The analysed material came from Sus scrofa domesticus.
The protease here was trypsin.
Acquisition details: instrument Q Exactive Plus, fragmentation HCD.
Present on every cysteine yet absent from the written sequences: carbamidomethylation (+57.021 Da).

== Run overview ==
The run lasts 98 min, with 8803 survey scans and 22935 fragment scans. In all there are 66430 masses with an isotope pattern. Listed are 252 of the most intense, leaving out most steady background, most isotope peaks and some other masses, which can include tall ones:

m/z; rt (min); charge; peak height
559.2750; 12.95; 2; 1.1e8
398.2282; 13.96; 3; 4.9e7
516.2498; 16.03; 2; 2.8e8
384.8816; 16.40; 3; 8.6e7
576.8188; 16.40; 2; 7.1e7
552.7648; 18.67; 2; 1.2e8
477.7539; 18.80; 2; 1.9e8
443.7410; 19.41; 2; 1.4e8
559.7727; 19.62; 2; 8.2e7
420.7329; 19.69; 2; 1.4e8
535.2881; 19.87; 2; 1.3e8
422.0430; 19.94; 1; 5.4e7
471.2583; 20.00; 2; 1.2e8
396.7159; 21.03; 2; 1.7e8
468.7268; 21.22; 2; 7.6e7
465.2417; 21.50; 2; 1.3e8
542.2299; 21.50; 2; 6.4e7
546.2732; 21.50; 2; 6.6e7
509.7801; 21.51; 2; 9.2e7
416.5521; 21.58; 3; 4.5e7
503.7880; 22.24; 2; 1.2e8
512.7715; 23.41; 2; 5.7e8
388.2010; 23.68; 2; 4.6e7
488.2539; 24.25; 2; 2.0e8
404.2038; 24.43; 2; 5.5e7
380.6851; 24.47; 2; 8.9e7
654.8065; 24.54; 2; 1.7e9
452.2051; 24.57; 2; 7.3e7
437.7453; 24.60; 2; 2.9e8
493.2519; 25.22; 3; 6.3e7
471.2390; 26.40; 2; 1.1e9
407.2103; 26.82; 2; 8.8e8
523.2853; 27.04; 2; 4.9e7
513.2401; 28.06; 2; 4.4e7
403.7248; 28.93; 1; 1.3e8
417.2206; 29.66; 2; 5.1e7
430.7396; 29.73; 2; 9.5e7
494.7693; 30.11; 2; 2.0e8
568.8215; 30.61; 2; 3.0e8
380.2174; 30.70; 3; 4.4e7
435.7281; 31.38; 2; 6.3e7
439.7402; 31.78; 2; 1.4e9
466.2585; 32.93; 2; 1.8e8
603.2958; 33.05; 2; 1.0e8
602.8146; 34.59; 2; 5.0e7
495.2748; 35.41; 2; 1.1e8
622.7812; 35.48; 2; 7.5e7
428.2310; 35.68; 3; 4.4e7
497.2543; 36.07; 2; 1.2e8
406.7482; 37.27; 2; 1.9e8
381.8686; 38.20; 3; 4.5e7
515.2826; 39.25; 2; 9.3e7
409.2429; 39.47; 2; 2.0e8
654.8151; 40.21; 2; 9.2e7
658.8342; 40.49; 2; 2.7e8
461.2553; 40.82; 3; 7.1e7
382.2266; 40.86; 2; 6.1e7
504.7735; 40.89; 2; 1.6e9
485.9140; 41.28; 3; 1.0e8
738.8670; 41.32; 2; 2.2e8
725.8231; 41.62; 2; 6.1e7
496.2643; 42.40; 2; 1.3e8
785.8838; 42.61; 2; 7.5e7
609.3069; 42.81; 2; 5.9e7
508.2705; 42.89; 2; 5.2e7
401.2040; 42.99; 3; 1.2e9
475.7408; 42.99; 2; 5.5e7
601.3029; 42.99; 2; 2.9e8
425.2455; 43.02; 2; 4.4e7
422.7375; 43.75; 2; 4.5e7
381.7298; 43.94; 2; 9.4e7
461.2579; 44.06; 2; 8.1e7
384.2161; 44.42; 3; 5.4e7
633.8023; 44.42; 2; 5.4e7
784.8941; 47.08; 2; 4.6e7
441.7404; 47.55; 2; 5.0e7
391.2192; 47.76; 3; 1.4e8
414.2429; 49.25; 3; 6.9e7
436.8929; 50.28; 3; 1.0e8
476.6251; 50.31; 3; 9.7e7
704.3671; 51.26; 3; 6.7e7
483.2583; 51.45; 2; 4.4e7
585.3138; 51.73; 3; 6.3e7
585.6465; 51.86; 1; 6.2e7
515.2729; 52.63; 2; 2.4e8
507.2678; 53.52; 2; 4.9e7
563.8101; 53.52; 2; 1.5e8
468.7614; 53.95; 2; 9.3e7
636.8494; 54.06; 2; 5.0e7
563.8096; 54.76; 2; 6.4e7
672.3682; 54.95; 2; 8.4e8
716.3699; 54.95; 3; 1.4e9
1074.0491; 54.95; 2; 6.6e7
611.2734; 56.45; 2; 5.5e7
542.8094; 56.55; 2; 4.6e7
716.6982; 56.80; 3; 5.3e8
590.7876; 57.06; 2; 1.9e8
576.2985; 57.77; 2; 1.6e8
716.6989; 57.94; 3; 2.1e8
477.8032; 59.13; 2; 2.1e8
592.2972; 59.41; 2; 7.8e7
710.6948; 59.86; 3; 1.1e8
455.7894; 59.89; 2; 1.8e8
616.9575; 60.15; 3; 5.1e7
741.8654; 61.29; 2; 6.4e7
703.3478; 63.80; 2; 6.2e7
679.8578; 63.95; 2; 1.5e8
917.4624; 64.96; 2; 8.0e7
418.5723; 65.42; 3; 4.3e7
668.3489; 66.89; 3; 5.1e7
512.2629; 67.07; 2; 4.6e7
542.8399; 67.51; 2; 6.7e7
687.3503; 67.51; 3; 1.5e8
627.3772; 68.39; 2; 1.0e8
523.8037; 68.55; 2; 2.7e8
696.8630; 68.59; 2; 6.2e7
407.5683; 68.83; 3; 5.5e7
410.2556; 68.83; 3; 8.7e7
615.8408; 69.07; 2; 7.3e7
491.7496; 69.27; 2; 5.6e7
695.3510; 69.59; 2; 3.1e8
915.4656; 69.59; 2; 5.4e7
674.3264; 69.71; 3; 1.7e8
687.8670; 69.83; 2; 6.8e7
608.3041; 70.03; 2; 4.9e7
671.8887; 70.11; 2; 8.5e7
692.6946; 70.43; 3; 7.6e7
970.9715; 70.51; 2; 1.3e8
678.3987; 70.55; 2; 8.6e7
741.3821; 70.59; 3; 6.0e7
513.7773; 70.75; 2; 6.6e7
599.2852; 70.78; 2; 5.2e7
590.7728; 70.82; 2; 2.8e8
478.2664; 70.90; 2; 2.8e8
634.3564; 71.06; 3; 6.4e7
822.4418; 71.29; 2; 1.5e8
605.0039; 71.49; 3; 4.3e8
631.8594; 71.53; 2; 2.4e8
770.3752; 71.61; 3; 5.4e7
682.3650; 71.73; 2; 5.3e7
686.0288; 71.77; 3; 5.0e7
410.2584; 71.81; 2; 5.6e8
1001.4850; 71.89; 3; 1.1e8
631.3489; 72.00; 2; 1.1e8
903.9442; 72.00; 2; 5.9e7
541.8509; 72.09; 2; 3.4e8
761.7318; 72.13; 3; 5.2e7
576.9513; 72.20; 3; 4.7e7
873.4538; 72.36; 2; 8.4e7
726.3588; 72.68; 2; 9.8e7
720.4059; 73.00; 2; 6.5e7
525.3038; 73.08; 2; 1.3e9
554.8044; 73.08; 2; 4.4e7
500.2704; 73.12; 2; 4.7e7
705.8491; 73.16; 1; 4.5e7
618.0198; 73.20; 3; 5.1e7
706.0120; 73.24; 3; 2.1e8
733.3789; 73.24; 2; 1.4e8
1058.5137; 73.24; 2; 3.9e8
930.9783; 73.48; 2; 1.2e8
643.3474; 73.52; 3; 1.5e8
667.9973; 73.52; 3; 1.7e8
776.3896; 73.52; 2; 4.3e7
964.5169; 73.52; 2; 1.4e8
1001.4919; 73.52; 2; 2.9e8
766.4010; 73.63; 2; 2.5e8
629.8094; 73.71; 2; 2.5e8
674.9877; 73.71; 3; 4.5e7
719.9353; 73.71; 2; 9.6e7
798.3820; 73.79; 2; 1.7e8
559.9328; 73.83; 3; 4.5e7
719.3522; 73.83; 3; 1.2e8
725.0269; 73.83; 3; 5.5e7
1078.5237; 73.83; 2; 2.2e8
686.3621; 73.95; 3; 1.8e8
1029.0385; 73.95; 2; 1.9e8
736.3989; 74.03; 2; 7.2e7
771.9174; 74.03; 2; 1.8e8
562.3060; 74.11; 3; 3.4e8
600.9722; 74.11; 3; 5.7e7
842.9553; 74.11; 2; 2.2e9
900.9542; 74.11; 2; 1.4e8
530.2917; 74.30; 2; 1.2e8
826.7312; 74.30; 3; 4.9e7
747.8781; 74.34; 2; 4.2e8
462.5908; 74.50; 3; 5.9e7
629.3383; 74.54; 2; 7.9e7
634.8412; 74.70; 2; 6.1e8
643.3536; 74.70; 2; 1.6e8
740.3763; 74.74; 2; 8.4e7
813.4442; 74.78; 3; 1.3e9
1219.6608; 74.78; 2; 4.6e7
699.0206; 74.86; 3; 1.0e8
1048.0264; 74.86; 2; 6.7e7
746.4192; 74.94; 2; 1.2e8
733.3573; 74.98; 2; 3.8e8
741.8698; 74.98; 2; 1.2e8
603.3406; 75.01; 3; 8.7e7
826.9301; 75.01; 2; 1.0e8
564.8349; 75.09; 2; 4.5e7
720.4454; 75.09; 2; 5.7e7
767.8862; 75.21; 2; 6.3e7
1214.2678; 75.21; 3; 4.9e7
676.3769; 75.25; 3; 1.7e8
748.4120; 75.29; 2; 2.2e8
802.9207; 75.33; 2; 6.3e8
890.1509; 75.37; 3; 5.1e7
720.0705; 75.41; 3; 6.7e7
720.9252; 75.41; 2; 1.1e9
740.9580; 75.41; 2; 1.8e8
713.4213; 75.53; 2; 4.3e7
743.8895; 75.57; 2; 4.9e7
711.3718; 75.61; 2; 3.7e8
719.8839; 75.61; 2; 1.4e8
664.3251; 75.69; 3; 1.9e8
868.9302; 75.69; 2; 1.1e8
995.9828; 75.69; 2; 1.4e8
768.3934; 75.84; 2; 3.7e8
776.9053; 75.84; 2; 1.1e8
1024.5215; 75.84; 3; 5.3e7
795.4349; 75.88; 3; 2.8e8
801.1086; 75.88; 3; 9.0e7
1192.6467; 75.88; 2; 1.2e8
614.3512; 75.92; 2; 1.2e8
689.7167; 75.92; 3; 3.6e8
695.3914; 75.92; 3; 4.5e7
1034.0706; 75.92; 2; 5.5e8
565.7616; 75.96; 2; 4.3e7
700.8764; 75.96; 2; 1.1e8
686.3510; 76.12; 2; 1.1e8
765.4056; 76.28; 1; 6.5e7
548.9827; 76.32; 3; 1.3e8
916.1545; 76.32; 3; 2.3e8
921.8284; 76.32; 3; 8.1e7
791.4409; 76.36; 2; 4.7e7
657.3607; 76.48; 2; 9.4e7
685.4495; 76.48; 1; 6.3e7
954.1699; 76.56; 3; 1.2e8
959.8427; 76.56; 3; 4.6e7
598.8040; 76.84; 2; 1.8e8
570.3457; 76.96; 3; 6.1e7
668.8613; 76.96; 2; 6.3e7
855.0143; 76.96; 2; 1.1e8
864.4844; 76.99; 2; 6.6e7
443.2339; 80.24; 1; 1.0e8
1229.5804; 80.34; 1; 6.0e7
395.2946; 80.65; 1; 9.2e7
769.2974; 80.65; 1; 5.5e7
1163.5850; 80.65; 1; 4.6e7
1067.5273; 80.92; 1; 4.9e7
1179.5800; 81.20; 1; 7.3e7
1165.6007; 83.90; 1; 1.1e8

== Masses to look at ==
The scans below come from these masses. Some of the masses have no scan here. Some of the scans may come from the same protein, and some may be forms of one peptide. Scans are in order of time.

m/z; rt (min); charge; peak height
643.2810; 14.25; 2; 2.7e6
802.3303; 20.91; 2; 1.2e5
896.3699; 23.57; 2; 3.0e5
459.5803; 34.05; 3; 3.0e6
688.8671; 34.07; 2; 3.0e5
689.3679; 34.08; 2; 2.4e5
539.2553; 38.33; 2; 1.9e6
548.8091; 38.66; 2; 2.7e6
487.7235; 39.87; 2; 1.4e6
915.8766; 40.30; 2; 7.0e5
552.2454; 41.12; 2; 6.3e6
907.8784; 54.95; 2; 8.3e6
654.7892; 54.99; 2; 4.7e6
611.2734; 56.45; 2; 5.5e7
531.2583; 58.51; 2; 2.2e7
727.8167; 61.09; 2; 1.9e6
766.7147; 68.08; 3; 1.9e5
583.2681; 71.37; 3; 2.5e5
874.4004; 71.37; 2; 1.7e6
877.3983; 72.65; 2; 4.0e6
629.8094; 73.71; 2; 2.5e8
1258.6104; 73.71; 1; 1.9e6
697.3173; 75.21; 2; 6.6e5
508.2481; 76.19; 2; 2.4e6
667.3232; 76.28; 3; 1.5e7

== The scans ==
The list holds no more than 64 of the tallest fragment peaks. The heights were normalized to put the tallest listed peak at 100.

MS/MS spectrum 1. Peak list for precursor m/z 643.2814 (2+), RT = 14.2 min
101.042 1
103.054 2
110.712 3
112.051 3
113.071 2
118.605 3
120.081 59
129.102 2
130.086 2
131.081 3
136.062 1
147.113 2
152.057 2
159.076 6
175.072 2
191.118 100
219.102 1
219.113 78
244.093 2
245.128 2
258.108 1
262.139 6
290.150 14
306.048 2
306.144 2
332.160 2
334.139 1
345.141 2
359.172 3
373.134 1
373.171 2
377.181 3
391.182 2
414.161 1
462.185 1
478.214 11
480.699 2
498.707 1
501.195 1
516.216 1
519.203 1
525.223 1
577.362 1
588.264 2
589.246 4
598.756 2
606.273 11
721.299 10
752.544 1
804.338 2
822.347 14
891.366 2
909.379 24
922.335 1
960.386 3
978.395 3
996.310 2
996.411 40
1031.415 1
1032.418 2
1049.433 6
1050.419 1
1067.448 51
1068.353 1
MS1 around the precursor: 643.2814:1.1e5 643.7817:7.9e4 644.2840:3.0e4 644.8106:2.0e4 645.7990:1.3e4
Top hit: AFASSTDQSEDK
ID confidence: high
Protein: Potassium channel tetramerization domain containing 12 (KCTD12, A0A8W4FMQ4)
Ion assignments:
  147.113 y(1)
  262.139 y(2)
  391.182 y(3)
  478.214 y(4)
  606.273 y(5)
  721.299 y(6)
  822.347 y(7)
  909.379 y(8)
  996.411 y(9)
  498.707 y(9)++
  1067.448 y(10)
  219.113 b(2)
  290.150 b(3)
  377.181 b(4)
  129.102 y(1)-H2O
  130.086 y(1)-NH3
  373.171 y(3)-H2O
  588.264 y(5)-H2O
  589.246 y(5)-NH3
  804.338 y(7)-H2O
  891.366 y(8)-H2O
  978.395 y(9)-H2O
  1049.433 y(10)-H2O
  1050.419 y(10)-NH3
  525.223 y(10)-H2O++
  598.756 y(11)-H2O++
  359.172 b(4)-H2O
  191.118 a(2)
  131.081 internal AS-CO
  159.076 internal AS
  175.072 internal SS
  244.093 internal DQ
  306.144 internal FAS
  345.141 internal TDQ
  120.081 F immonium

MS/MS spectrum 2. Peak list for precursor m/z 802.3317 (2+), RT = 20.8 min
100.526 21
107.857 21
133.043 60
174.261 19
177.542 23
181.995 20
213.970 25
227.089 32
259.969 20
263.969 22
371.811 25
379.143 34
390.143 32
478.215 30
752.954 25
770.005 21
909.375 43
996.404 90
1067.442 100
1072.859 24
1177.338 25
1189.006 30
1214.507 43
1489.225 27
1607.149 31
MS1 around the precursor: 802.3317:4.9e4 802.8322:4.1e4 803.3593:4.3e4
Compared with scan 1, this peptide measures about 318.10 Da heavier. The peaks in common include that scan's y(4), y(8), y(9) and y(10).
Top hit: GTCAFASSTDQSEDK
ID confidence: fairly high
Protein: Potassium channel tetramerization domain containing 12 (KCTD12, A0A8W4FMQ4)
Ion assignments:
  478.215 y(4)
  909.375 y(8)
  996.404 y(9)
  1067.442 y(10)
  1214.507 y(11)
  390.143 b(4)
  379.143 internal CAF
  133.043 C(cam) immonium

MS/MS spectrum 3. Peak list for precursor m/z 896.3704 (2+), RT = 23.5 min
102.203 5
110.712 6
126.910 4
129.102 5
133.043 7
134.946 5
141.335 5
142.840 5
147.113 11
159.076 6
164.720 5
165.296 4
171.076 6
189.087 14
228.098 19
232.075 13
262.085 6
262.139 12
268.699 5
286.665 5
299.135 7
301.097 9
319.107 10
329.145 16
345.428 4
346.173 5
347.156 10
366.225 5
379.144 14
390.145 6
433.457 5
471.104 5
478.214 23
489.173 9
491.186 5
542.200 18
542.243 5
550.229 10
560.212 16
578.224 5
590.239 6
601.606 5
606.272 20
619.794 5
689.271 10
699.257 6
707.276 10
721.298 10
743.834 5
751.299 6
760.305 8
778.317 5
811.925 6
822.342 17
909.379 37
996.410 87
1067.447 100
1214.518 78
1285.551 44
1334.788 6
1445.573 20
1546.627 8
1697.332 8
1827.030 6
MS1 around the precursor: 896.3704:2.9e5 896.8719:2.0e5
Relative to scan 2, this peptide measures about 188.08 Da heavier. Recurring here: scan 2's y(4), y(8), y(9), y(10) and y(11). Moved by the same mass: that scan's b(4) to 578.224 (b(6) here).
Top hit: STGTCAFASSTDQSEDK
ID confidence: high
Protein: Potassium channel tetramerization domain containing 12 (KCTD12, A0A8W4FMQ4)
Ion assignments:
  147.113 y(1)
  262.139 y(2)
  478.214 y(4)
  606.272 y(5)
  721.298 y(6)
  822.342 y(7)
  909.379 y(8)
  996.410 y(9)
  1067.447 y(10)
  1214.518 y(11)
  1285.551 y(12)
  1445.573 y(13)
  1546.627 y(14)
  189.087 b(2)
  347.156 b(4)
  578.224 b(6)
  129.102 y(1)-H2O
  171.076 b(2)-H2O
  228.098 b(3)-H2O
  329.145 b(4)-H2O
  489.173 b(5)-H2O
  560.212 b(6)-H2O
  707.276 b(7)-H2O
  778.317 b(8)-H2O
  550.229 a(6)
  159.076 internal TG
  232.075 internal CA
  262.085 internal TC
  301.097 internal GTC-H2O
  319.107 internal GTC
  379.144 internal CAF
  390.145 internal GTCA
  133.043 C(cam) immonium

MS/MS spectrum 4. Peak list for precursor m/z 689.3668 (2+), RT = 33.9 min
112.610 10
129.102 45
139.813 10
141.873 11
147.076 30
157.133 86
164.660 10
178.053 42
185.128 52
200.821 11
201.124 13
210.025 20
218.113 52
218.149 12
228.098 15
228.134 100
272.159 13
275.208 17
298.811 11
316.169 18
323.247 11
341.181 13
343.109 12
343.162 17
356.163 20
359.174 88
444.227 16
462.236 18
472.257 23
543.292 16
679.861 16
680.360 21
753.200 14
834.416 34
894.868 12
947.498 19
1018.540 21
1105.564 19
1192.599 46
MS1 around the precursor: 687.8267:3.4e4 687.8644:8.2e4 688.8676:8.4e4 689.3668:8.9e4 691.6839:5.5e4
Top hit: ALSSALDDTEVKK isolated at M+1
ID confidence: high
Protein: Vesicle-associated membrane protein-associated protein B (VAPB, A5GFS8)
Ion assignments:
  275.208 y(2)
  834.416 y(7)
  947.498 y(8)
  1018.540 y(9)
  1105.564 y(10)
  1192.599 y(11)
  185.128 b(2)
  272.159 b(3)
  129.102 y(1)-H2O
  341.181 b(4)-H2O
  157.133 a(2)
  679.861 precursor-H2O++
  680.360 precursor-H2O++ M+1

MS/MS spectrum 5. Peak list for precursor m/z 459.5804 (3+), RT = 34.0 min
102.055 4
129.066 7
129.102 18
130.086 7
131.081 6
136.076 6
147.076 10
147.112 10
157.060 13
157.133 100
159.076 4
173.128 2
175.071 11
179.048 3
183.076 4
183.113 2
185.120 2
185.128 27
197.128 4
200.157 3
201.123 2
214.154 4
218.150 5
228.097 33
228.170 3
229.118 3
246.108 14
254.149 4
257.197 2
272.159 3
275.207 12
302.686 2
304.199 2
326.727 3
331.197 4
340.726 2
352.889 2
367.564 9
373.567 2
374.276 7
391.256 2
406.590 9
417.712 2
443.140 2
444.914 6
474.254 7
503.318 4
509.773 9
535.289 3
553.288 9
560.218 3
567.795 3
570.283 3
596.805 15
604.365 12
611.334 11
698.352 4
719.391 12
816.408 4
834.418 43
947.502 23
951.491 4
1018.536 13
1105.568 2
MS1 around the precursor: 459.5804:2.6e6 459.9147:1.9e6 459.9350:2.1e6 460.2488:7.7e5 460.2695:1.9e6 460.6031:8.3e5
Top hit: ALSSALDDTEVKK
ID confidence: high
Protein: Vesicle-associated membrane protein-associated protein B (VAPB, A5GFS8)
Ion assignments:
  147.112 y(1)
  275.207 y(2)
  374.276 y(3)
  503.318 y(4)
  604.365 y(5)
  302.686 y(5)++
  719.391 y(6)
  834.418 y(7)
  417.712 y(7)++
  947.502 y(8)
  474.254 y(8)++
  1018.536 y(9)
  509.773 y(9)++
  1105.568 y(10)
  553.288 y(10)++
  596.805 y(11)++
  185.128 b(2)
  272.159 b(3)
  129.102 y(1)-H2O
  130.086 y(1)-NH3
  257.197 y(2)-H2O
  816.408 y(7)-H2O
  254.149 b(3)-H2O
  157.133 a(2)
  131.081 internal SA-CO
  147.076 internal SS-CO
  157.060 internal SS-H2O
  159.076 internal SA
  173.128 internal LS-CO
  175.071 internal SS
  183.113 internal LS-H2O
  201.123 internal LS
  228.097 internal SSA-H2O
  228.170 internal VK
  229.118 internal LD
  246.108 internal SSA
  102.055 E immonium

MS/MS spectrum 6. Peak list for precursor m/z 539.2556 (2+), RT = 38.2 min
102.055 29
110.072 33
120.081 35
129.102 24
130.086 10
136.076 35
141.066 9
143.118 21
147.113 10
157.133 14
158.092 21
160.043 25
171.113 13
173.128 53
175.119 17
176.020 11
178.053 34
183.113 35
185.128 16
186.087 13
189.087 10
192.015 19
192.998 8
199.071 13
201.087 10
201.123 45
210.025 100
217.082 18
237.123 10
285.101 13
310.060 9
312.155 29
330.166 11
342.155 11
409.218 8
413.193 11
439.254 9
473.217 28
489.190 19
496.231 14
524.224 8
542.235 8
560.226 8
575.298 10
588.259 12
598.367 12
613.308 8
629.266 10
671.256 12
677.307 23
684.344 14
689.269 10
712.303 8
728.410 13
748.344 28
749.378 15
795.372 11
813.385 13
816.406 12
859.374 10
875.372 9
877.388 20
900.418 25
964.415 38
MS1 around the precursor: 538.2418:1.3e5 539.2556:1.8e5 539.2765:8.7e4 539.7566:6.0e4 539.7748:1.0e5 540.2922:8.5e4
Top hit: LSEAGFHM(+15.99)VA
ID confidence: fairly high
Protein: Potassium channel tetramerization domain containing 12 (KCTD12, A0A8W4FMQ4)
Ion assignments:
  473.217 y(4)
  677.307 y(6)
  748.344 y(7)
  877.388 y(8)
  964.415 y(9)
  201.123 b(2)
  330.166 b(3)
  171.113 y(2)-H2O
  409.218 y(4)-CH4SO
  613.308 y(6)-CH4SO
  684.344 y(7)-CH4SO
  813.385 y(8)-CH4SO
  859.374 y(8)-H2O
  900.418 y(9)-CH4SO
  183.113 b(2)-H2O
  312.155 b(3)-H2O
  173.128 a(2)
  342.155 internal GFH
  413.193 internal AGFH
  489.190 internal GFHM(+15.99)
  102.055 E immonium
  110.072 H immonium
  120.081 F immonium

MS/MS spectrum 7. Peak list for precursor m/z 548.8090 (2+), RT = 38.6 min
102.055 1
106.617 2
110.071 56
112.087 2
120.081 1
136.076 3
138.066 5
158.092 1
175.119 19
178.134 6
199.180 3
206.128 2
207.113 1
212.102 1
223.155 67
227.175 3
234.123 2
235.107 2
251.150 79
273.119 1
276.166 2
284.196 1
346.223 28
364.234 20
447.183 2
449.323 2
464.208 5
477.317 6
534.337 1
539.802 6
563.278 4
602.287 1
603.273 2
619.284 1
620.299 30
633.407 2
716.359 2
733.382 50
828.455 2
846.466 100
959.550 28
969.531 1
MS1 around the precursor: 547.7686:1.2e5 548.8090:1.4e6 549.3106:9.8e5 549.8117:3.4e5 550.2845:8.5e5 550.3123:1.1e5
Top hit: HLIIGVSSDR
ID confidence: high
Protein: ATP synthase subunit gamma (ATP5C1, A0A0B8RW24)
Ion assignments:
  175.119 y(1)
  464.208 y(4)
  563.278 y(5)
  620.299 y(6)
  733.382 y(7)
  846.466 y(8)
  959.550 y(9)
  251.150 b(2)
  364.234 b(3)
  477.317 b(4)
  534.337 b(5)
  633.407 b(6)
  158.092 y(1)-NH3
  273.119 y(2)-NH3
  447.183 y(4)-NH3
  602.287 y(6)-H2O
  603.273 y(6)-NH3
  716.359 y(7)-NH3
  828.455 y(8)-H2O
  346.223 b(3)-H2O
  223.155 a(2)
  449.323 a(4)
  539.802 precursor-H2O++
  199.180 internal LI-CO
  227.175 internal LI
  284.196 internal IIG
  110.071 H immonium
  112.087 R-NH3 immonium

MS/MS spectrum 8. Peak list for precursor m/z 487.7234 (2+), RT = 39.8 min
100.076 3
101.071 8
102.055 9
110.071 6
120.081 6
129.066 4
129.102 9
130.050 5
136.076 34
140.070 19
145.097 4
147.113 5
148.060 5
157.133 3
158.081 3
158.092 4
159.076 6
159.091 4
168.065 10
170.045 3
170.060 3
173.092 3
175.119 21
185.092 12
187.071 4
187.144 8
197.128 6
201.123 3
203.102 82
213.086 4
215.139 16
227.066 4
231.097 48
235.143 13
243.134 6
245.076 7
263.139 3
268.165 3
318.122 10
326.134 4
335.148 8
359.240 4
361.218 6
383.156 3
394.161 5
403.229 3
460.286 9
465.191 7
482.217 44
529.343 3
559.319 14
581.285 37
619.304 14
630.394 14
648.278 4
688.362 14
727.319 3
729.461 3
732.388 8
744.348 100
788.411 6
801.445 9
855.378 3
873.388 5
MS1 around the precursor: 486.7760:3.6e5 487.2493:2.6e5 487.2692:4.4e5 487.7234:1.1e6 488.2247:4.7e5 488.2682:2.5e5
Top hit: TEYVFCR
ID confidence: high
Protein: Potassium channel tetramerization domain containing 12 (KCTD12, A0A8W4FMQ4)
Ion assignments:
  175.119 y(1)
  335.148 y(2)
  482.217 y(3)
  581.285 y(4)
  744.348 y(5)
  873.388 y(6)
  231.097 b(2)
  394.161 b(3)
  158.092 y(1)-NH3
  318.122 y(2)-NH3
  465.191 y(3)-NH3
  727.319 y(5)-NH3
  855.378 y(6)-H2O
  213.086 b(2)-H2O
  203.102 a(2)
  235.143 internal YV-CO
  263.139 internal YV
  102.055 E immonium
  120.081 F immonium
  136.076 Y immonium

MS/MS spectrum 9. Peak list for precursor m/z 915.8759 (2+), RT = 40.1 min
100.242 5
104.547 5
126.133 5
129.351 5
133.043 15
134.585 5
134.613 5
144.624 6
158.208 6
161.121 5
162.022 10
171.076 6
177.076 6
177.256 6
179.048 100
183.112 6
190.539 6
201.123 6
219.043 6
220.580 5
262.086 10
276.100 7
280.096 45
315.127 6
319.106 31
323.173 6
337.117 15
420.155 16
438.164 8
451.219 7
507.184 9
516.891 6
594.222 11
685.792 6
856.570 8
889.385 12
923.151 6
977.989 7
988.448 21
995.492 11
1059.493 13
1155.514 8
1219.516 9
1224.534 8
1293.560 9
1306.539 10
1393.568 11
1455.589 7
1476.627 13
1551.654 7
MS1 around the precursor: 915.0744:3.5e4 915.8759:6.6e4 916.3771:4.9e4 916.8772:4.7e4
Top hit: LSEAGFHM(+15.99)VACSSTGTC
ID confidence: fairly high
Protein: Potassium channel tetramerization domain containing 12 (KCTD12, A0A8W4FMQ4)
Ion assignments:
  179.048 y(1)
  280.096 y(2)
  337.117 y(3)
  438.164 y(4)
  201.123 b(2)
  889.385 b(8)
  988.448 b(9)
  1059.493 b(10)
  1219.516 b(11)
  1551.654 b(15)
  262.086 y(2)-H2O
  319.106 y(3)-H2O
  420.155 y(4)-H2O
  507.184 y(5)-H2O
  594.222 y(6)-H2O
  183.112 b(2)-H2O
  995.492 b(10)-CH4SO
  1476.627 b(14)-H2O
  133.043 C(cam) immonium

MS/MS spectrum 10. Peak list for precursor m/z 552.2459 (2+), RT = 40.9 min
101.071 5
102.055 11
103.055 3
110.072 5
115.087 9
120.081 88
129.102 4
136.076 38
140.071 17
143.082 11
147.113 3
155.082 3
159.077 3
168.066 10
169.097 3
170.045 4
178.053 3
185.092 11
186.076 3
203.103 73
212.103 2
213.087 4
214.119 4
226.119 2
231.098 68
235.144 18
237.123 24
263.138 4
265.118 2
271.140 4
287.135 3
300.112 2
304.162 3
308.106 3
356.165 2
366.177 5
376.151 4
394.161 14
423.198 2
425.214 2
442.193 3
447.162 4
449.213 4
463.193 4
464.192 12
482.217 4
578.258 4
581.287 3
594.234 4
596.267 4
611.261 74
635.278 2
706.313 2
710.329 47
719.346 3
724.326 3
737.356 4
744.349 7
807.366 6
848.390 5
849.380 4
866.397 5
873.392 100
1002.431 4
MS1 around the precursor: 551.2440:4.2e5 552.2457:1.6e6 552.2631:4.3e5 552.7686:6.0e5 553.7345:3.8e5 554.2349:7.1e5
Compared with scan 8, this peptide measures about 129.04 Da heavier. The peaks in common include that scan's b(2) and b(3). Shifted by that mass: scan 8's y(1) to 304.162 (y(2) here), y(2) to 464.192 (y(3) here), y(3) to 611.261 (y(4) here), y(4) to 710.329 (y(5) here), y(5) to 873.392 (y(6) here).
Top hit: TEYVFCRE
ID confidence: high
Protein: Potassium channel tetramerization domain containing 12 (KCTD12, A0A8W4FMQ4)
Ion assignments:
  304.162 y(2)
  464.192 y(3)
  611.261 y(4)
  710.329 y(5)
  873.392 y(6)
  1002.431 y(7)
  231.098 b(2)
  394.161 b(3)
  287.135 y(2)-NH3
  447.162 y(3)-NH3
  594.234 y(4)-NH3
  213.087 b(2)-H2O
  376.151 b(3)-H2O
  203.103 a(2)
  235.144 internal YV-CO
  263.138 internal YV
  308.106 internal FC
  102.055 E immonium
  120.081 F immonium
  136.076 Y immonium

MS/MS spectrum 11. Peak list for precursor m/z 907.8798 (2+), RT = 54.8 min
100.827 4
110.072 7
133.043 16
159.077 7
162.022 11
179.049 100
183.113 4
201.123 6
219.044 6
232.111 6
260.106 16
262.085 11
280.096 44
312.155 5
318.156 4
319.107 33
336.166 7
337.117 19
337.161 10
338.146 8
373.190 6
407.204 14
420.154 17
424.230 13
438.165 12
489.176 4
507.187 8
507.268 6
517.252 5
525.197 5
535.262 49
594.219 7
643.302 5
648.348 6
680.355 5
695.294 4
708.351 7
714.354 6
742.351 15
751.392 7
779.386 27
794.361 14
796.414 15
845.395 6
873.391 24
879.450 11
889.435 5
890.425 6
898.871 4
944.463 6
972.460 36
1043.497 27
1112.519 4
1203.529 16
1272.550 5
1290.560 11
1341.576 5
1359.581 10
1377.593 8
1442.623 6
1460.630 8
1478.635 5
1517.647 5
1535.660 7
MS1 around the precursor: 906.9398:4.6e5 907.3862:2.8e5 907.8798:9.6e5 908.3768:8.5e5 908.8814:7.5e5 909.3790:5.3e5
Against scan 9, the neutral mass is about 15.99 Da lighter. The peaks in common include scan 9's b(2), y(1), y(2), y(3) and y(4). Moved by the same mass: scan 9's b(8) to 873.391, b(9) to 972.460, b(10) to 1043.497, b(11) to 1203.529, b(15) to 1535.660.
Top hit: LSEAGFHMVACSSTGTC
ID confidence: high
Protein: Potassium channel tetramerization domain containing 12 (KCTD12, A0A8W4FMQ4)
Ion assignments:
  179.049 y(1)
  280.096 y(2)
  337.117 y(3)
  438.165 y(4)
  525.197 y(5)
  201.123 b(2)
  742.351 b(7)
  873.391 b(8)
  972.460 b(9)
  1043.497 b(10)
  1203.529 b(11)
  1290.560 b(12)
  1377.593 b(13)
  1478.635 b(14)
  1535.660 b(15)
  262.085 y(2)-H2O
  319.107 y(3)-H2O
  420.154 y(4)-H2O
  507.187 y(5)-H2O
  594.219 y(6)-H2O
  183.113 b(2)-H2O
  312.155 b(3)-H2O
  1272.550 b(12)-H2O
  1359.581 b(13)-H2O
  1460.630 b(14)-H2O
  1517.647 b(15)-H2O
  714.354 a(7)
  845.395 a(8)
  944.463 a(9)
  898.871 precursor-H2O++
  159.077 internal TG
  110.072 H immonium
  133.043 C(cam) immonium

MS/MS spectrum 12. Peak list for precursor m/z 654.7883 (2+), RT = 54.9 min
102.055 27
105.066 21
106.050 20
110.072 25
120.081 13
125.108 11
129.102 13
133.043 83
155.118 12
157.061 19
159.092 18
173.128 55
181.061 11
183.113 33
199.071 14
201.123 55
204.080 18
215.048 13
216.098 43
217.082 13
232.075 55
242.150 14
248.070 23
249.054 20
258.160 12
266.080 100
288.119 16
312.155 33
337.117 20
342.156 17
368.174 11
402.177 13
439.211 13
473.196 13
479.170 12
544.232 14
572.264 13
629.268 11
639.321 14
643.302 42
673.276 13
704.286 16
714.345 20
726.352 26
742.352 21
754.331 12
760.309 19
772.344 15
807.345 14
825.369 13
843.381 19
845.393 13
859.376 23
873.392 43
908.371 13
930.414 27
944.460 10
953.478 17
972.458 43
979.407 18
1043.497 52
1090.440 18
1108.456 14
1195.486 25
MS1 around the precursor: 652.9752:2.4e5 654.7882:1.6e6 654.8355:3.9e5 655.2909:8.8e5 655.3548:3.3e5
Relative to scan 11, the neutral mass is about 506.18 Da lighter. Recurring here: scan 11's b(2), b(7), b(8), b(9) and b(10).
Top hit: LSEAGFHMVACS
ID confidence: high
Protein: Potassium channel tetramerization domain containing 12 (KCTD12, A0A8W4FMQ4)
Ion assignments:
  106.050 y(1)
  266.080 y(2)
  337.117 y(3)
  704.286 y(6)
  908.371 y(8)
  979.407 y(9)
  1108.456 y(10)
  1195.486 y(11)
  201.123 b(2)
  742.352 b(7)
  873.392 b(8)
  972.458 b(9)
  1043.497 b(10)
  248.070 y(2)-H2O
  1090.440 y(10)-H2O
  183.113 b(2)-H2O
  312.155 b(3)-H2O
  173.128 a(2)
  845.393 a(8)
  944.460 a(9)
  199.071 internal SE-H2O
  204.080 internal AC-CO
  217.082 internal SE
  232.075 internal AC
  288.119 internal SEA
  342.156 internal GFH
  368.174 internal HMV
  439.211 internal HMVA
  473.196 internal GFHM
  102.055 E immonium
  110.072 H immonium
  120.081 F immonium
  133.043 C(cam) immonium

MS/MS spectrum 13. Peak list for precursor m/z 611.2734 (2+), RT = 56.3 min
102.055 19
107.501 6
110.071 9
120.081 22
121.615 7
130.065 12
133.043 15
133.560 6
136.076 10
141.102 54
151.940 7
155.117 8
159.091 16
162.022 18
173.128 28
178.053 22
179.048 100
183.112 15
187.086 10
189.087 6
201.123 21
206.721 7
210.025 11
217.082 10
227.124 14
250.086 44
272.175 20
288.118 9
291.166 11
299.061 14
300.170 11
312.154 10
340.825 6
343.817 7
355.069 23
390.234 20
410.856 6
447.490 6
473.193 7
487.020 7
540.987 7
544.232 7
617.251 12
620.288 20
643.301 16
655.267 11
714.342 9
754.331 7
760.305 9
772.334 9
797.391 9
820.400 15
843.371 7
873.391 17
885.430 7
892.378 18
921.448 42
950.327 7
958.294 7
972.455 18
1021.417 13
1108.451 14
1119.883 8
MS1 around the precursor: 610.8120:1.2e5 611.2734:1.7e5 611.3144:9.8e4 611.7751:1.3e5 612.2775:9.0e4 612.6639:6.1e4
Relative to scan 12, this peptide measures about 87.03 Da lighter. The peaks in common include scan 12's b(2), b(8) and b(9). Moved by the same mass: scan 12's y(2) to 179.048 (y(1) here), y(3) to 250.086 (y(2) here), y(6) to 617.251 (y(5) here), y(9) to 892.378 (y(8) here), y(10) to 1021.417 (y(9) here).
Top hit: LSEAGFHMVAC
ID confidence: high
Protein: Potassium channel tetramerization domain containing 12 (KCTD12, A0A8W4FMQ4)
Ion assignments:
  179.048 y(1)
  250.086 y(2)
  617.251 y(5)
  892.378 y(8)
  1021.417 y(9)
  1108.451 y(10)
  201.123 b(2)
  873.391 b(8)
  972.455 b(9)
  183.112 b(2)-H2O
  312.154 b(3)-H2O
  173.128 a(2)
  288.118 internal SEA
  473.193 internal GFHM
  102.055 E immonium
  110.071 H immonium
  120.081 F immonium
  133.043 C(cam) immonium

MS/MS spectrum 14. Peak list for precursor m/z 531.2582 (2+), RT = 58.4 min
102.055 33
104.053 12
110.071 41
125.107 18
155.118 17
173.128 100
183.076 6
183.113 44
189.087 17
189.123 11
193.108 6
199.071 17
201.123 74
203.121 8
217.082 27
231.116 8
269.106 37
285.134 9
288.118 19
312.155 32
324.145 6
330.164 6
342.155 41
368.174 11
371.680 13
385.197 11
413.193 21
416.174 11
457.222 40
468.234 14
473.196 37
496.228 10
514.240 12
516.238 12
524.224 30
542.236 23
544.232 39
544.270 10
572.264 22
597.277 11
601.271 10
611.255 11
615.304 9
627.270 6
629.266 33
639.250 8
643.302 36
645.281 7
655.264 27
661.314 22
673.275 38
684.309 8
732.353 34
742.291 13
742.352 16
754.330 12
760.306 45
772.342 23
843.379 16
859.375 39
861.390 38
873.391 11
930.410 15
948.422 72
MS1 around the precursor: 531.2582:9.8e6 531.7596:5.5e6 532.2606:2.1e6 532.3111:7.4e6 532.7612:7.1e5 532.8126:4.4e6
Against scan 6, the neutral mass is about 15.99 Da lighter. The peaks in common include scan 6's b(2) and b(3). Moved by the same mass: scan 6's y(4) to 457.222, y(6) to 661.314, y(7) to 732.353, y(8) to 861.390, y(9) to 948.422.
Top hit: LSEAGFHMVA
ID confidence: high
Protein: Potassium channel tetramerization domain containing 12 (KCTD12, A0A8W4FMQ4)
Ion assignments:
  189.123 y(2)
  457.222 y(4)
  661.314 y(6)
  732.353 y(7)
  861.390 y(8)
  948.422 y(9)
  201.123 b(2)
  330.164 b(3)
  742.352 b(7)
  371.680 b(7)++
  873.391 b(8)
  843.379 y(8)-H2O
  930.410 y(9)-H2O
  183.113 b(2)-H2O
  312.155 b(3)-H2O
  173.128 a(2)
  189.087 internal SE-CO
  199.071 internal SE-H2O
  203.121 internal MV-CO
  217.082 internal SE
  231.116 internal MV
  269.106 internal HM
  285.134 internal FH
  288.118 internal SEA
  342.155 internal GFH
  368.174 internal HMV
  413.193 internal AGFH
  416.174 internal FHM
  473.196 internal GFHM
  102.055 E immonium
  104.053 M immonium
  110.071 H immonium

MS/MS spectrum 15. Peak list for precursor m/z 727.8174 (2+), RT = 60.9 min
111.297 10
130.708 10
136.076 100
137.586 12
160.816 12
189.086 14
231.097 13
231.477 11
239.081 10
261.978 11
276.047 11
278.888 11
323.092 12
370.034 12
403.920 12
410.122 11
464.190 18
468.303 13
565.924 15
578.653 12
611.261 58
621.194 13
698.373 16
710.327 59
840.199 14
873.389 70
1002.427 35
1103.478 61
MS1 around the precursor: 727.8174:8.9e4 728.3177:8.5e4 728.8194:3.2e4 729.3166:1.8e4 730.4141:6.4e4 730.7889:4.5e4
Compared with scan 10, the neutral mass is about 351.14 Da heavier. Shared peaks include scan 10's y(3), y(4), y(5), y(6) and y(7).
Top hit: TSYTEYVFCRE
ID confidence: high
Protein: Potassium channel tetramerization domain containing 12 (KCTD12, A0A8W4FMQ4)
Ion assignments:
  464.190 y(3)
  611.261 y(4)
  710.327 y(5)
  873.389 y(6)
  1002.427 y(7)
  1103.478 y(8)
  189.086 b(2)
  231.097 internal TE
  136.076 Y immonium

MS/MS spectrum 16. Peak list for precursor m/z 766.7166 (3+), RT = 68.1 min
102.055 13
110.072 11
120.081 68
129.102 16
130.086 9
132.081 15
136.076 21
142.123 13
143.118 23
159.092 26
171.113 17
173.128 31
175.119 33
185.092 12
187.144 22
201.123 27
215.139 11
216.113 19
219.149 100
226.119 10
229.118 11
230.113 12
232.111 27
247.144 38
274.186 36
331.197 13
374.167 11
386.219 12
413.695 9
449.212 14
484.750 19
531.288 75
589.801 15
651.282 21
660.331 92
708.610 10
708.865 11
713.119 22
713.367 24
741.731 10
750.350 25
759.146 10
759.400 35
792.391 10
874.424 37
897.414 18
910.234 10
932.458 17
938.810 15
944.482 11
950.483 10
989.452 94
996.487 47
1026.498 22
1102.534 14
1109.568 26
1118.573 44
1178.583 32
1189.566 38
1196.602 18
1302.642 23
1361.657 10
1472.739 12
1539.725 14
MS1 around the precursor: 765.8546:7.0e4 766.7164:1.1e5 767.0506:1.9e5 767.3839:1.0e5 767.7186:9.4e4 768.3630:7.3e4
Top hit: FVAQENHAVISIDDVEGAEVR
ID confidence: high
Protein: Contactin-associated protein 1 (A0A8D0UB03)
Ion assignments:
  175.119 y(1)
  274.186 y(2)
  531.288 y(5)
  660.331 y(6)
  759.400 y(7)
  874.424 y(8)
  989.452 y(9)
  1102.534 y(10)
  1189.566 y(11)
  1302.642 y(12)
  1472.739 y(14)
  1026.498 y(19)++
  247.144 b(2)
  413.695 b(7)++
  897.414 b(8)
  449.212 b(8)++
  996.487 b(9)
  1109.568 b(10)
  1196.602 b(11)
  1539.725 b(14)
  1178.583 b(11)-H2O
  589.801 b(11)-H2O++
  219.149 a(2)
  143.118 internal VA-CO
  171.113 internal VA
  173.128 internal IS-CO
  201.123 internal IS
  229.118 internal ID
  102.055 E immonium
  110.072 H immonium
  120.081 F immonium

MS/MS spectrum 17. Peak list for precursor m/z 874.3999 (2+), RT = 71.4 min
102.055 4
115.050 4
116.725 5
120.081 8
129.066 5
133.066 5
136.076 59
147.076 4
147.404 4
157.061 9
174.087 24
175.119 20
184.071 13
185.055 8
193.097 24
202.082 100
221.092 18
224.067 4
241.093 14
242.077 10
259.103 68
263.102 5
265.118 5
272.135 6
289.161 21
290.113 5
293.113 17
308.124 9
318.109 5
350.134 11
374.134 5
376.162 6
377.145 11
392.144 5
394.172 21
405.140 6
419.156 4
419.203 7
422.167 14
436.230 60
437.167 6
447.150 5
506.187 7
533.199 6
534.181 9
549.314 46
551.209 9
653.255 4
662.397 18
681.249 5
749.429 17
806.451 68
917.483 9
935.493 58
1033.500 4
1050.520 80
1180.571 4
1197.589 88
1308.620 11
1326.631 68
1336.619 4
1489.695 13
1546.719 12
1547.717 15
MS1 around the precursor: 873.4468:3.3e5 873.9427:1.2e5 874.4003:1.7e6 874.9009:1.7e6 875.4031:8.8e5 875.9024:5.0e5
Top hit: NSGYEFDEGSIIFNR
ID confidence: high
Protein: ATP synthase subunit gamma (ATP5C1, A0A0B8RW24)
Ion assignments:
  175.119 y(1)
  289.161 y(2)
  436.230 y(3)
  549.314 y(4)
  662.397 y(5)
  749.429 y(6)
  806.451 y(7)
  935.493 y(8)
  1050.520 y(9)
  1197.589 y(10)
  1326.631 y(11)
  1489.695 y(12)
  1546.719 y(13)
  202.082 b(2)
  259.103 b(3)
  422.167 b(4)
  551.209 b(5)
  272.135 y(2)-NH3
  419.203 y(3)-NH3
  917.483 y(8)-H2O
  1033.500 y(9)-NH3
  1180.571 y(10)-NH3
  1308.620 y(11)-H2O
  184.071 b(2)-H2O
  185.055 b(2)-NH3
  241.093 b(3)-H2O
  242.077 b(3)-NH3
  405.140 b(4)-NH3
  533.199 b(5)-H2O
  534.181 b(5)-NH3
  681.249 b(6)-NH3
  174.087 a(2)
  394.172 a(4)
  193.097 internal GY-CO
  221.092 internal GY
  263.102 internal FD
  265.118 internal YE-CO
  290.113 internal SGY-H2O
  293.113 internal YE
  308.124 internal SGY
  350.134 internal GYE
  374.134 internal EFD-H2O
  392.144 internal EFD
  437.167 internal SGYE
  102.055 E immonium
  120.081 F immonium
  136.076 Y immonium
  1547.717 y(13) M+1

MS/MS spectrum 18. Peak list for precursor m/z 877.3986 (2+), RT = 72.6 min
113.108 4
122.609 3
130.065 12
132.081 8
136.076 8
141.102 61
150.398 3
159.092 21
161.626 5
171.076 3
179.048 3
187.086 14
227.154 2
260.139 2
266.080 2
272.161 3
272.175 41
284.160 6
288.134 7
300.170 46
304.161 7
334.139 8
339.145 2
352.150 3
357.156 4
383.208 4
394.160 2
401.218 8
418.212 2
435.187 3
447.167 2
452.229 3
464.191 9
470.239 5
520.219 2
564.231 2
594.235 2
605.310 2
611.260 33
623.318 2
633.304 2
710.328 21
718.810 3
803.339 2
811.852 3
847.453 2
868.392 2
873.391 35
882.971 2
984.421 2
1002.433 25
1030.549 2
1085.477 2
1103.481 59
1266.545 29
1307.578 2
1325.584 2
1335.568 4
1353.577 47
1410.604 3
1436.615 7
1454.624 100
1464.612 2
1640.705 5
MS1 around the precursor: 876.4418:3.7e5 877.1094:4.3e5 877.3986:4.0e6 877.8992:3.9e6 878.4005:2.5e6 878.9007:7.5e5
Relative to scan 15, the neutral mass is about 299.16 Da heavier. Shared peaks include that scan's y(3), y(4), y(5), y(6), y(7) and y(8).
Top hit: IWTSYTEYVFCRE
ID confidence: high
Protein: Potassium channel tetramerization domain containing 12 (KCTD12, A0A8W4FMQ4)
Ion assignments:
  304.161 y(2)
  464.191 y(3)
  611.260 y(4)
  710.328 y(5)
  873.391 y(6)
  1002.433 y(7)
  1103.481 y(8)
  1266.545 y(9)
  1353.577 y(10)
  1454.624 y(11)
  1640.705 y(12)
  300.170 b(2)
  401.218 b(3)
  447.167 y(3)-NH3
  594.235 y(4)-NH3
  984.421 y(7)-H2O
  1085.477 y(8)-H2O
  1335.568 y(10)-H2O
  1436.615 y(11)-H2O
  718.810 y(11)-H2O++
  811.852 y(12)-H2O++
  383.208 b(3)-H2O
  470.239 b(4)-H2O
  633.304 b(5)-H2O
  272.175 a(2)
  868.392 precursor-H2O++
  260.139 internal WT-CO
  288.134 internal WT
  334.139 internal TSY-H2O
  352.150 internal TSY
  394.160 internal YTE
  136.076 Y immonium
  159.092 W immonium

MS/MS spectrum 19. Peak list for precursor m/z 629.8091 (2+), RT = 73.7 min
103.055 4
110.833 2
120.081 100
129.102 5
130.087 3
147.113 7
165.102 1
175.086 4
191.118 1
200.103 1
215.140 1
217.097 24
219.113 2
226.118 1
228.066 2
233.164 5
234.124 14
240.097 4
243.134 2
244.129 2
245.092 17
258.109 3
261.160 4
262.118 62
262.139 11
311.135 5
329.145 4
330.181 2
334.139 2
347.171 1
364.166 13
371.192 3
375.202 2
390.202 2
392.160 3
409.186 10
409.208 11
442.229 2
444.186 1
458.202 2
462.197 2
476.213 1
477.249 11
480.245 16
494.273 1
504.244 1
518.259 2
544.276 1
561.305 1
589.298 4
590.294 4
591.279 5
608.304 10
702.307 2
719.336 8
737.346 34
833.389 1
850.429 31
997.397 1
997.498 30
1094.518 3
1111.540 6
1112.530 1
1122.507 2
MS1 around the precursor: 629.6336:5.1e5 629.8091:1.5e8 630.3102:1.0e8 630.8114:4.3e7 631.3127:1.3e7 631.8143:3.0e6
Top hit: FNFLEQAFDK
ID confidence: high
Protein: Potassium channel tetramerization domain containing 12 (KCTD12, A0A8W4FMQ4)
Ion assignments:
  147.113 y(1)
  262.139 y(2)
  409.208 y(3)
  480.245 y(4)
  608.304 y(5)
  737.346 y(6)
  850.429 y(7)
  997.498 y(8)
  1111.540 y(9)
  262.118 b(2)
  409.186 b(3)
  129.102 y(1)-H2O
  130.087 y(1)-NH3
  244.129 y(2)-H2O
  590.294 y(5)-H2O
  591.279 y(5)-NH3
  719.336 y(6)-H2O
  1094.518 y(9)-NH3
  245.092 b(2)-NH3
  392.160 b(3)-NH3
  833.389 b(7)-NH3
  234.124 a(2)
  191.118 internal AF-CO
  200.103 internal QA
  215.140 internal LE-CO
  219.113 internal AF
  233.164 internal FL-CO
  240.097 internal EQ-H2O
  243.134 internal LE
  258.109 internal EQ
  261.160 internal FL
  311.135 internal EQA-H2O
  329.145 internal EQA
  334.139 internal AFD
  347.171 internal QAF
  371.192 internal LEQ
  375.202 internal NFL
  390.202 internal FLE
  442.229 internal LEQA
  462.197 internal QAFD
  476.213 internal EQAF
  504.244 internal NFLE
  518.259 internal FLEQ
  120.081 F immonium

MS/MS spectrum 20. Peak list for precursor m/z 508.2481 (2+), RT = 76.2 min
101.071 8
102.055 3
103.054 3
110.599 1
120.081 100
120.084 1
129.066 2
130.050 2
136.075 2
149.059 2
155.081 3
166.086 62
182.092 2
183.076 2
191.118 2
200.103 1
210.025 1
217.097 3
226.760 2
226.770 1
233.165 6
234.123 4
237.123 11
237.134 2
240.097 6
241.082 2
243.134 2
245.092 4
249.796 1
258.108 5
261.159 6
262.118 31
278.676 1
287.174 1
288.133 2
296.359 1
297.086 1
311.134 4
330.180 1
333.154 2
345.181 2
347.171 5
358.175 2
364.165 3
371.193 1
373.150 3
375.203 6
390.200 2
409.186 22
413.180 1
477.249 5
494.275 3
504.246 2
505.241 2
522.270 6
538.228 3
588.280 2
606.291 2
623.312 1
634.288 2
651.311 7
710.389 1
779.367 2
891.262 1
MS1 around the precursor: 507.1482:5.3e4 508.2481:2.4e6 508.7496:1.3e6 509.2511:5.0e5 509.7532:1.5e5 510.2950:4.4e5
Compared with scan 19, this peptide measures about 243.12 Da lighter. Recurring here: that scan's b(2) and b(3). Moved by the same mass: that scan's y(3) to 166.086 (y(1) here), y(4) to 237.123 (y(2) here).
Top hit: FNFLEQAF
ID confidence: high
Protein: Potassium channel tetramerization domain containing 12 (KCTD12, A0A8W4FMQ4)
Ion assignments:
  166.086 y(1)
  237.123 y(2)
  262.118 b(2)
  409.186 b(3)
  522.270 b(4)
  651.311 b(5)
  779.367 b(6)
  347.171 y(3)-H2O
  245.092 b(2)-NH3
  505.241 b(4)-NH3
  634.288 b(5)-NH3
  234.123 a(2)
  494.275 a(4)
  200.103 internal QA
  233.165 internal FL-CO
  240.097 internal EQ-H2O
  243.134 internal LE
  258.108 internal EQ
  261.159 internal FL
  371.193 internal LEQ
  375.203 internal NFL
  390.200 internal FLE
  504.246 internal NFLE
  101.071 Q immonium
  102.055 E immonium
  120.081 F immonium

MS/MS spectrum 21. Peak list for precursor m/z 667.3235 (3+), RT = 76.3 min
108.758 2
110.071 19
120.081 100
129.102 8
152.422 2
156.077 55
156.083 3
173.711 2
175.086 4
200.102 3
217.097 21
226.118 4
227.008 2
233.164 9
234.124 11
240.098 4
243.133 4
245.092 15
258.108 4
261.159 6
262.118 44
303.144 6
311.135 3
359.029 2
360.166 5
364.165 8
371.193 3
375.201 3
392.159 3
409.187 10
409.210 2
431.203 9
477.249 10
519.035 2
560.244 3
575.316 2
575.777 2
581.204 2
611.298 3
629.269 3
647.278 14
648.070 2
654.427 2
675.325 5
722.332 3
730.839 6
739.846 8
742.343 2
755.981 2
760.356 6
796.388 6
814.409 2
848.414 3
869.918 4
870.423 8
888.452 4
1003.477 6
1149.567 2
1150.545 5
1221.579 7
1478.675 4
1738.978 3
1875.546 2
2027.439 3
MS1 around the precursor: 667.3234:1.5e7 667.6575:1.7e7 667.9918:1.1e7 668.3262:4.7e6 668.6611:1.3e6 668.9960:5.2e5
Relative to scan 19, this peptide measures about 741.35 Da heavier. Shared peaks include that scan's b(2) and b(3). Shifted by that mass: scan 19's y(1) to 888.452 (y(8) here), y(2) to 1003.477 (y(9) here), y(3) to 1150.545 (y(10) here), y(4) to 1221.579 (y(11) here), y(6) to 1478.675 (y(13) here).
Top hit: FNFLEQAFDKLSEAGFH
ID confidence: high
Protein: Potassium channel tetramerization domain containing 12 (KCTD12, A0A8W4FMQ4)
Ion assignments:
  156.077 y(1)
  303.144 y(2)
  360.166 y(3)
  431.203 y(4)
  560.244 y(5)
  647.278 y(6)
  760.356 y(7)
  888.452 y(8)
  1003.477 y(9)
  1150.545 y(10)
  575.777 y(10)++
  1221.579 y(11)
  611.298 y(11)++
  675.325 y(12)++
  1478.675 y(13)
  739.846 y(13)++
  796.388 y(14)++
  869.918 y(15)++
  262.118 b(2)
  409.187 b(3)
  629.269 y(6)-H2O
  742.343 y(7)-H2O
  730.839 y(13)-H2O++
  245.092 b(2)-NH3
  392.159 b(3)-NH3
  234.124 a(2)
  200.102 internal QA
  233.164 internal FL-CO
  240.098 internal EQ-H2O
  243.133 internal LE
  258.108 internal EQ
  261.159 internal FL
  371.193 internal LEQ
  375.201 internal NFL
  110.071 H immonium
  120.081 F immonium
  870.423 y(15)++ M+1

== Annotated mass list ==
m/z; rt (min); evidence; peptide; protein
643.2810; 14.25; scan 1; AFASSTDQSEDK; KCTD12
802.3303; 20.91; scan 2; GTCAFASSTDQSEDK; KCTD12
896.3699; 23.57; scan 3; STGTCAFASSTDQSEDK; KCTD12
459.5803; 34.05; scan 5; ALSSALDDTEVKK; VAPB
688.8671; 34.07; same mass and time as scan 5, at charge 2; ALSSALDDTEVKK; VAPB
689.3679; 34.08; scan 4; ALSSALDDTEVKK isolated at M+1; VAPB
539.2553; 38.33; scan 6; LSEAGFHM(+15.99)VA; KCTD12
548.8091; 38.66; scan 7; HLIIGVSSDR; ATP5C1
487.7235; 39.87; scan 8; TEYVFCR; KCTD12
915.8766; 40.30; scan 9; LSEAGFHM(+15.99)VACSSTGTC; KCTD12
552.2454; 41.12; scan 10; TEYVFCRE; KCTD12
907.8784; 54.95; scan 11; LSEAGFHMVACSSTGTC; KCTD12
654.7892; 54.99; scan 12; LSEAGFHMVACS; KCTD12
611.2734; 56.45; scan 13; LSEAGFHMVAC; KCTD12
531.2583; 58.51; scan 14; LSEAGFHMVA; KCTD12
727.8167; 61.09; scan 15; TSYTEYVFCRE; KCTD12
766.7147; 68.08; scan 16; FVAQENHAVISIDDVEGAEVR; Contactin-associated protein 1 (A0A8D0UB03)
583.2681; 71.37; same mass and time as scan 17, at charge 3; NSGYEFDEGSIIFNR; ATP5C1
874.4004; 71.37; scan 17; NSGYEFDEGSIIFNR; ATP5C1
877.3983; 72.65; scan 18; IWTSYTEYVFCRE; KCTD12
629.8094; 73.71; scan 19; FNFLEQAFDK; KCTD12
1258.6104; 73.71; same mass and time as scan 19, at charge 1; FNFLEQAFDK; KCTD12
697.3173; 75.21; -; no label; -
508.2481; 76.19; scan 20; FNFLEQAF; KCTD12
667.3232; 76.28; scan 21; FNFLEQAFDKLSEAGFH; KCTD12

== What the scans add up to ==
- Scans 1, 2, 3, 6, 8, 9, 10, 11, 12, 13, 14, 15, 18, 19, 20 and 21: 14 peptides of Potassium channel tetramerization domain containing 12 (KCTD12, A0A8W4FMQ4). These scans cover residues 275-326 of its 326 residues.
- Scans 7 and 17: 2 peptides of ATP synthase subunit gamma (ATP5C1, A0A0B8RW24). These scans cover residues 91-100 and 175-189 of its 298 residues.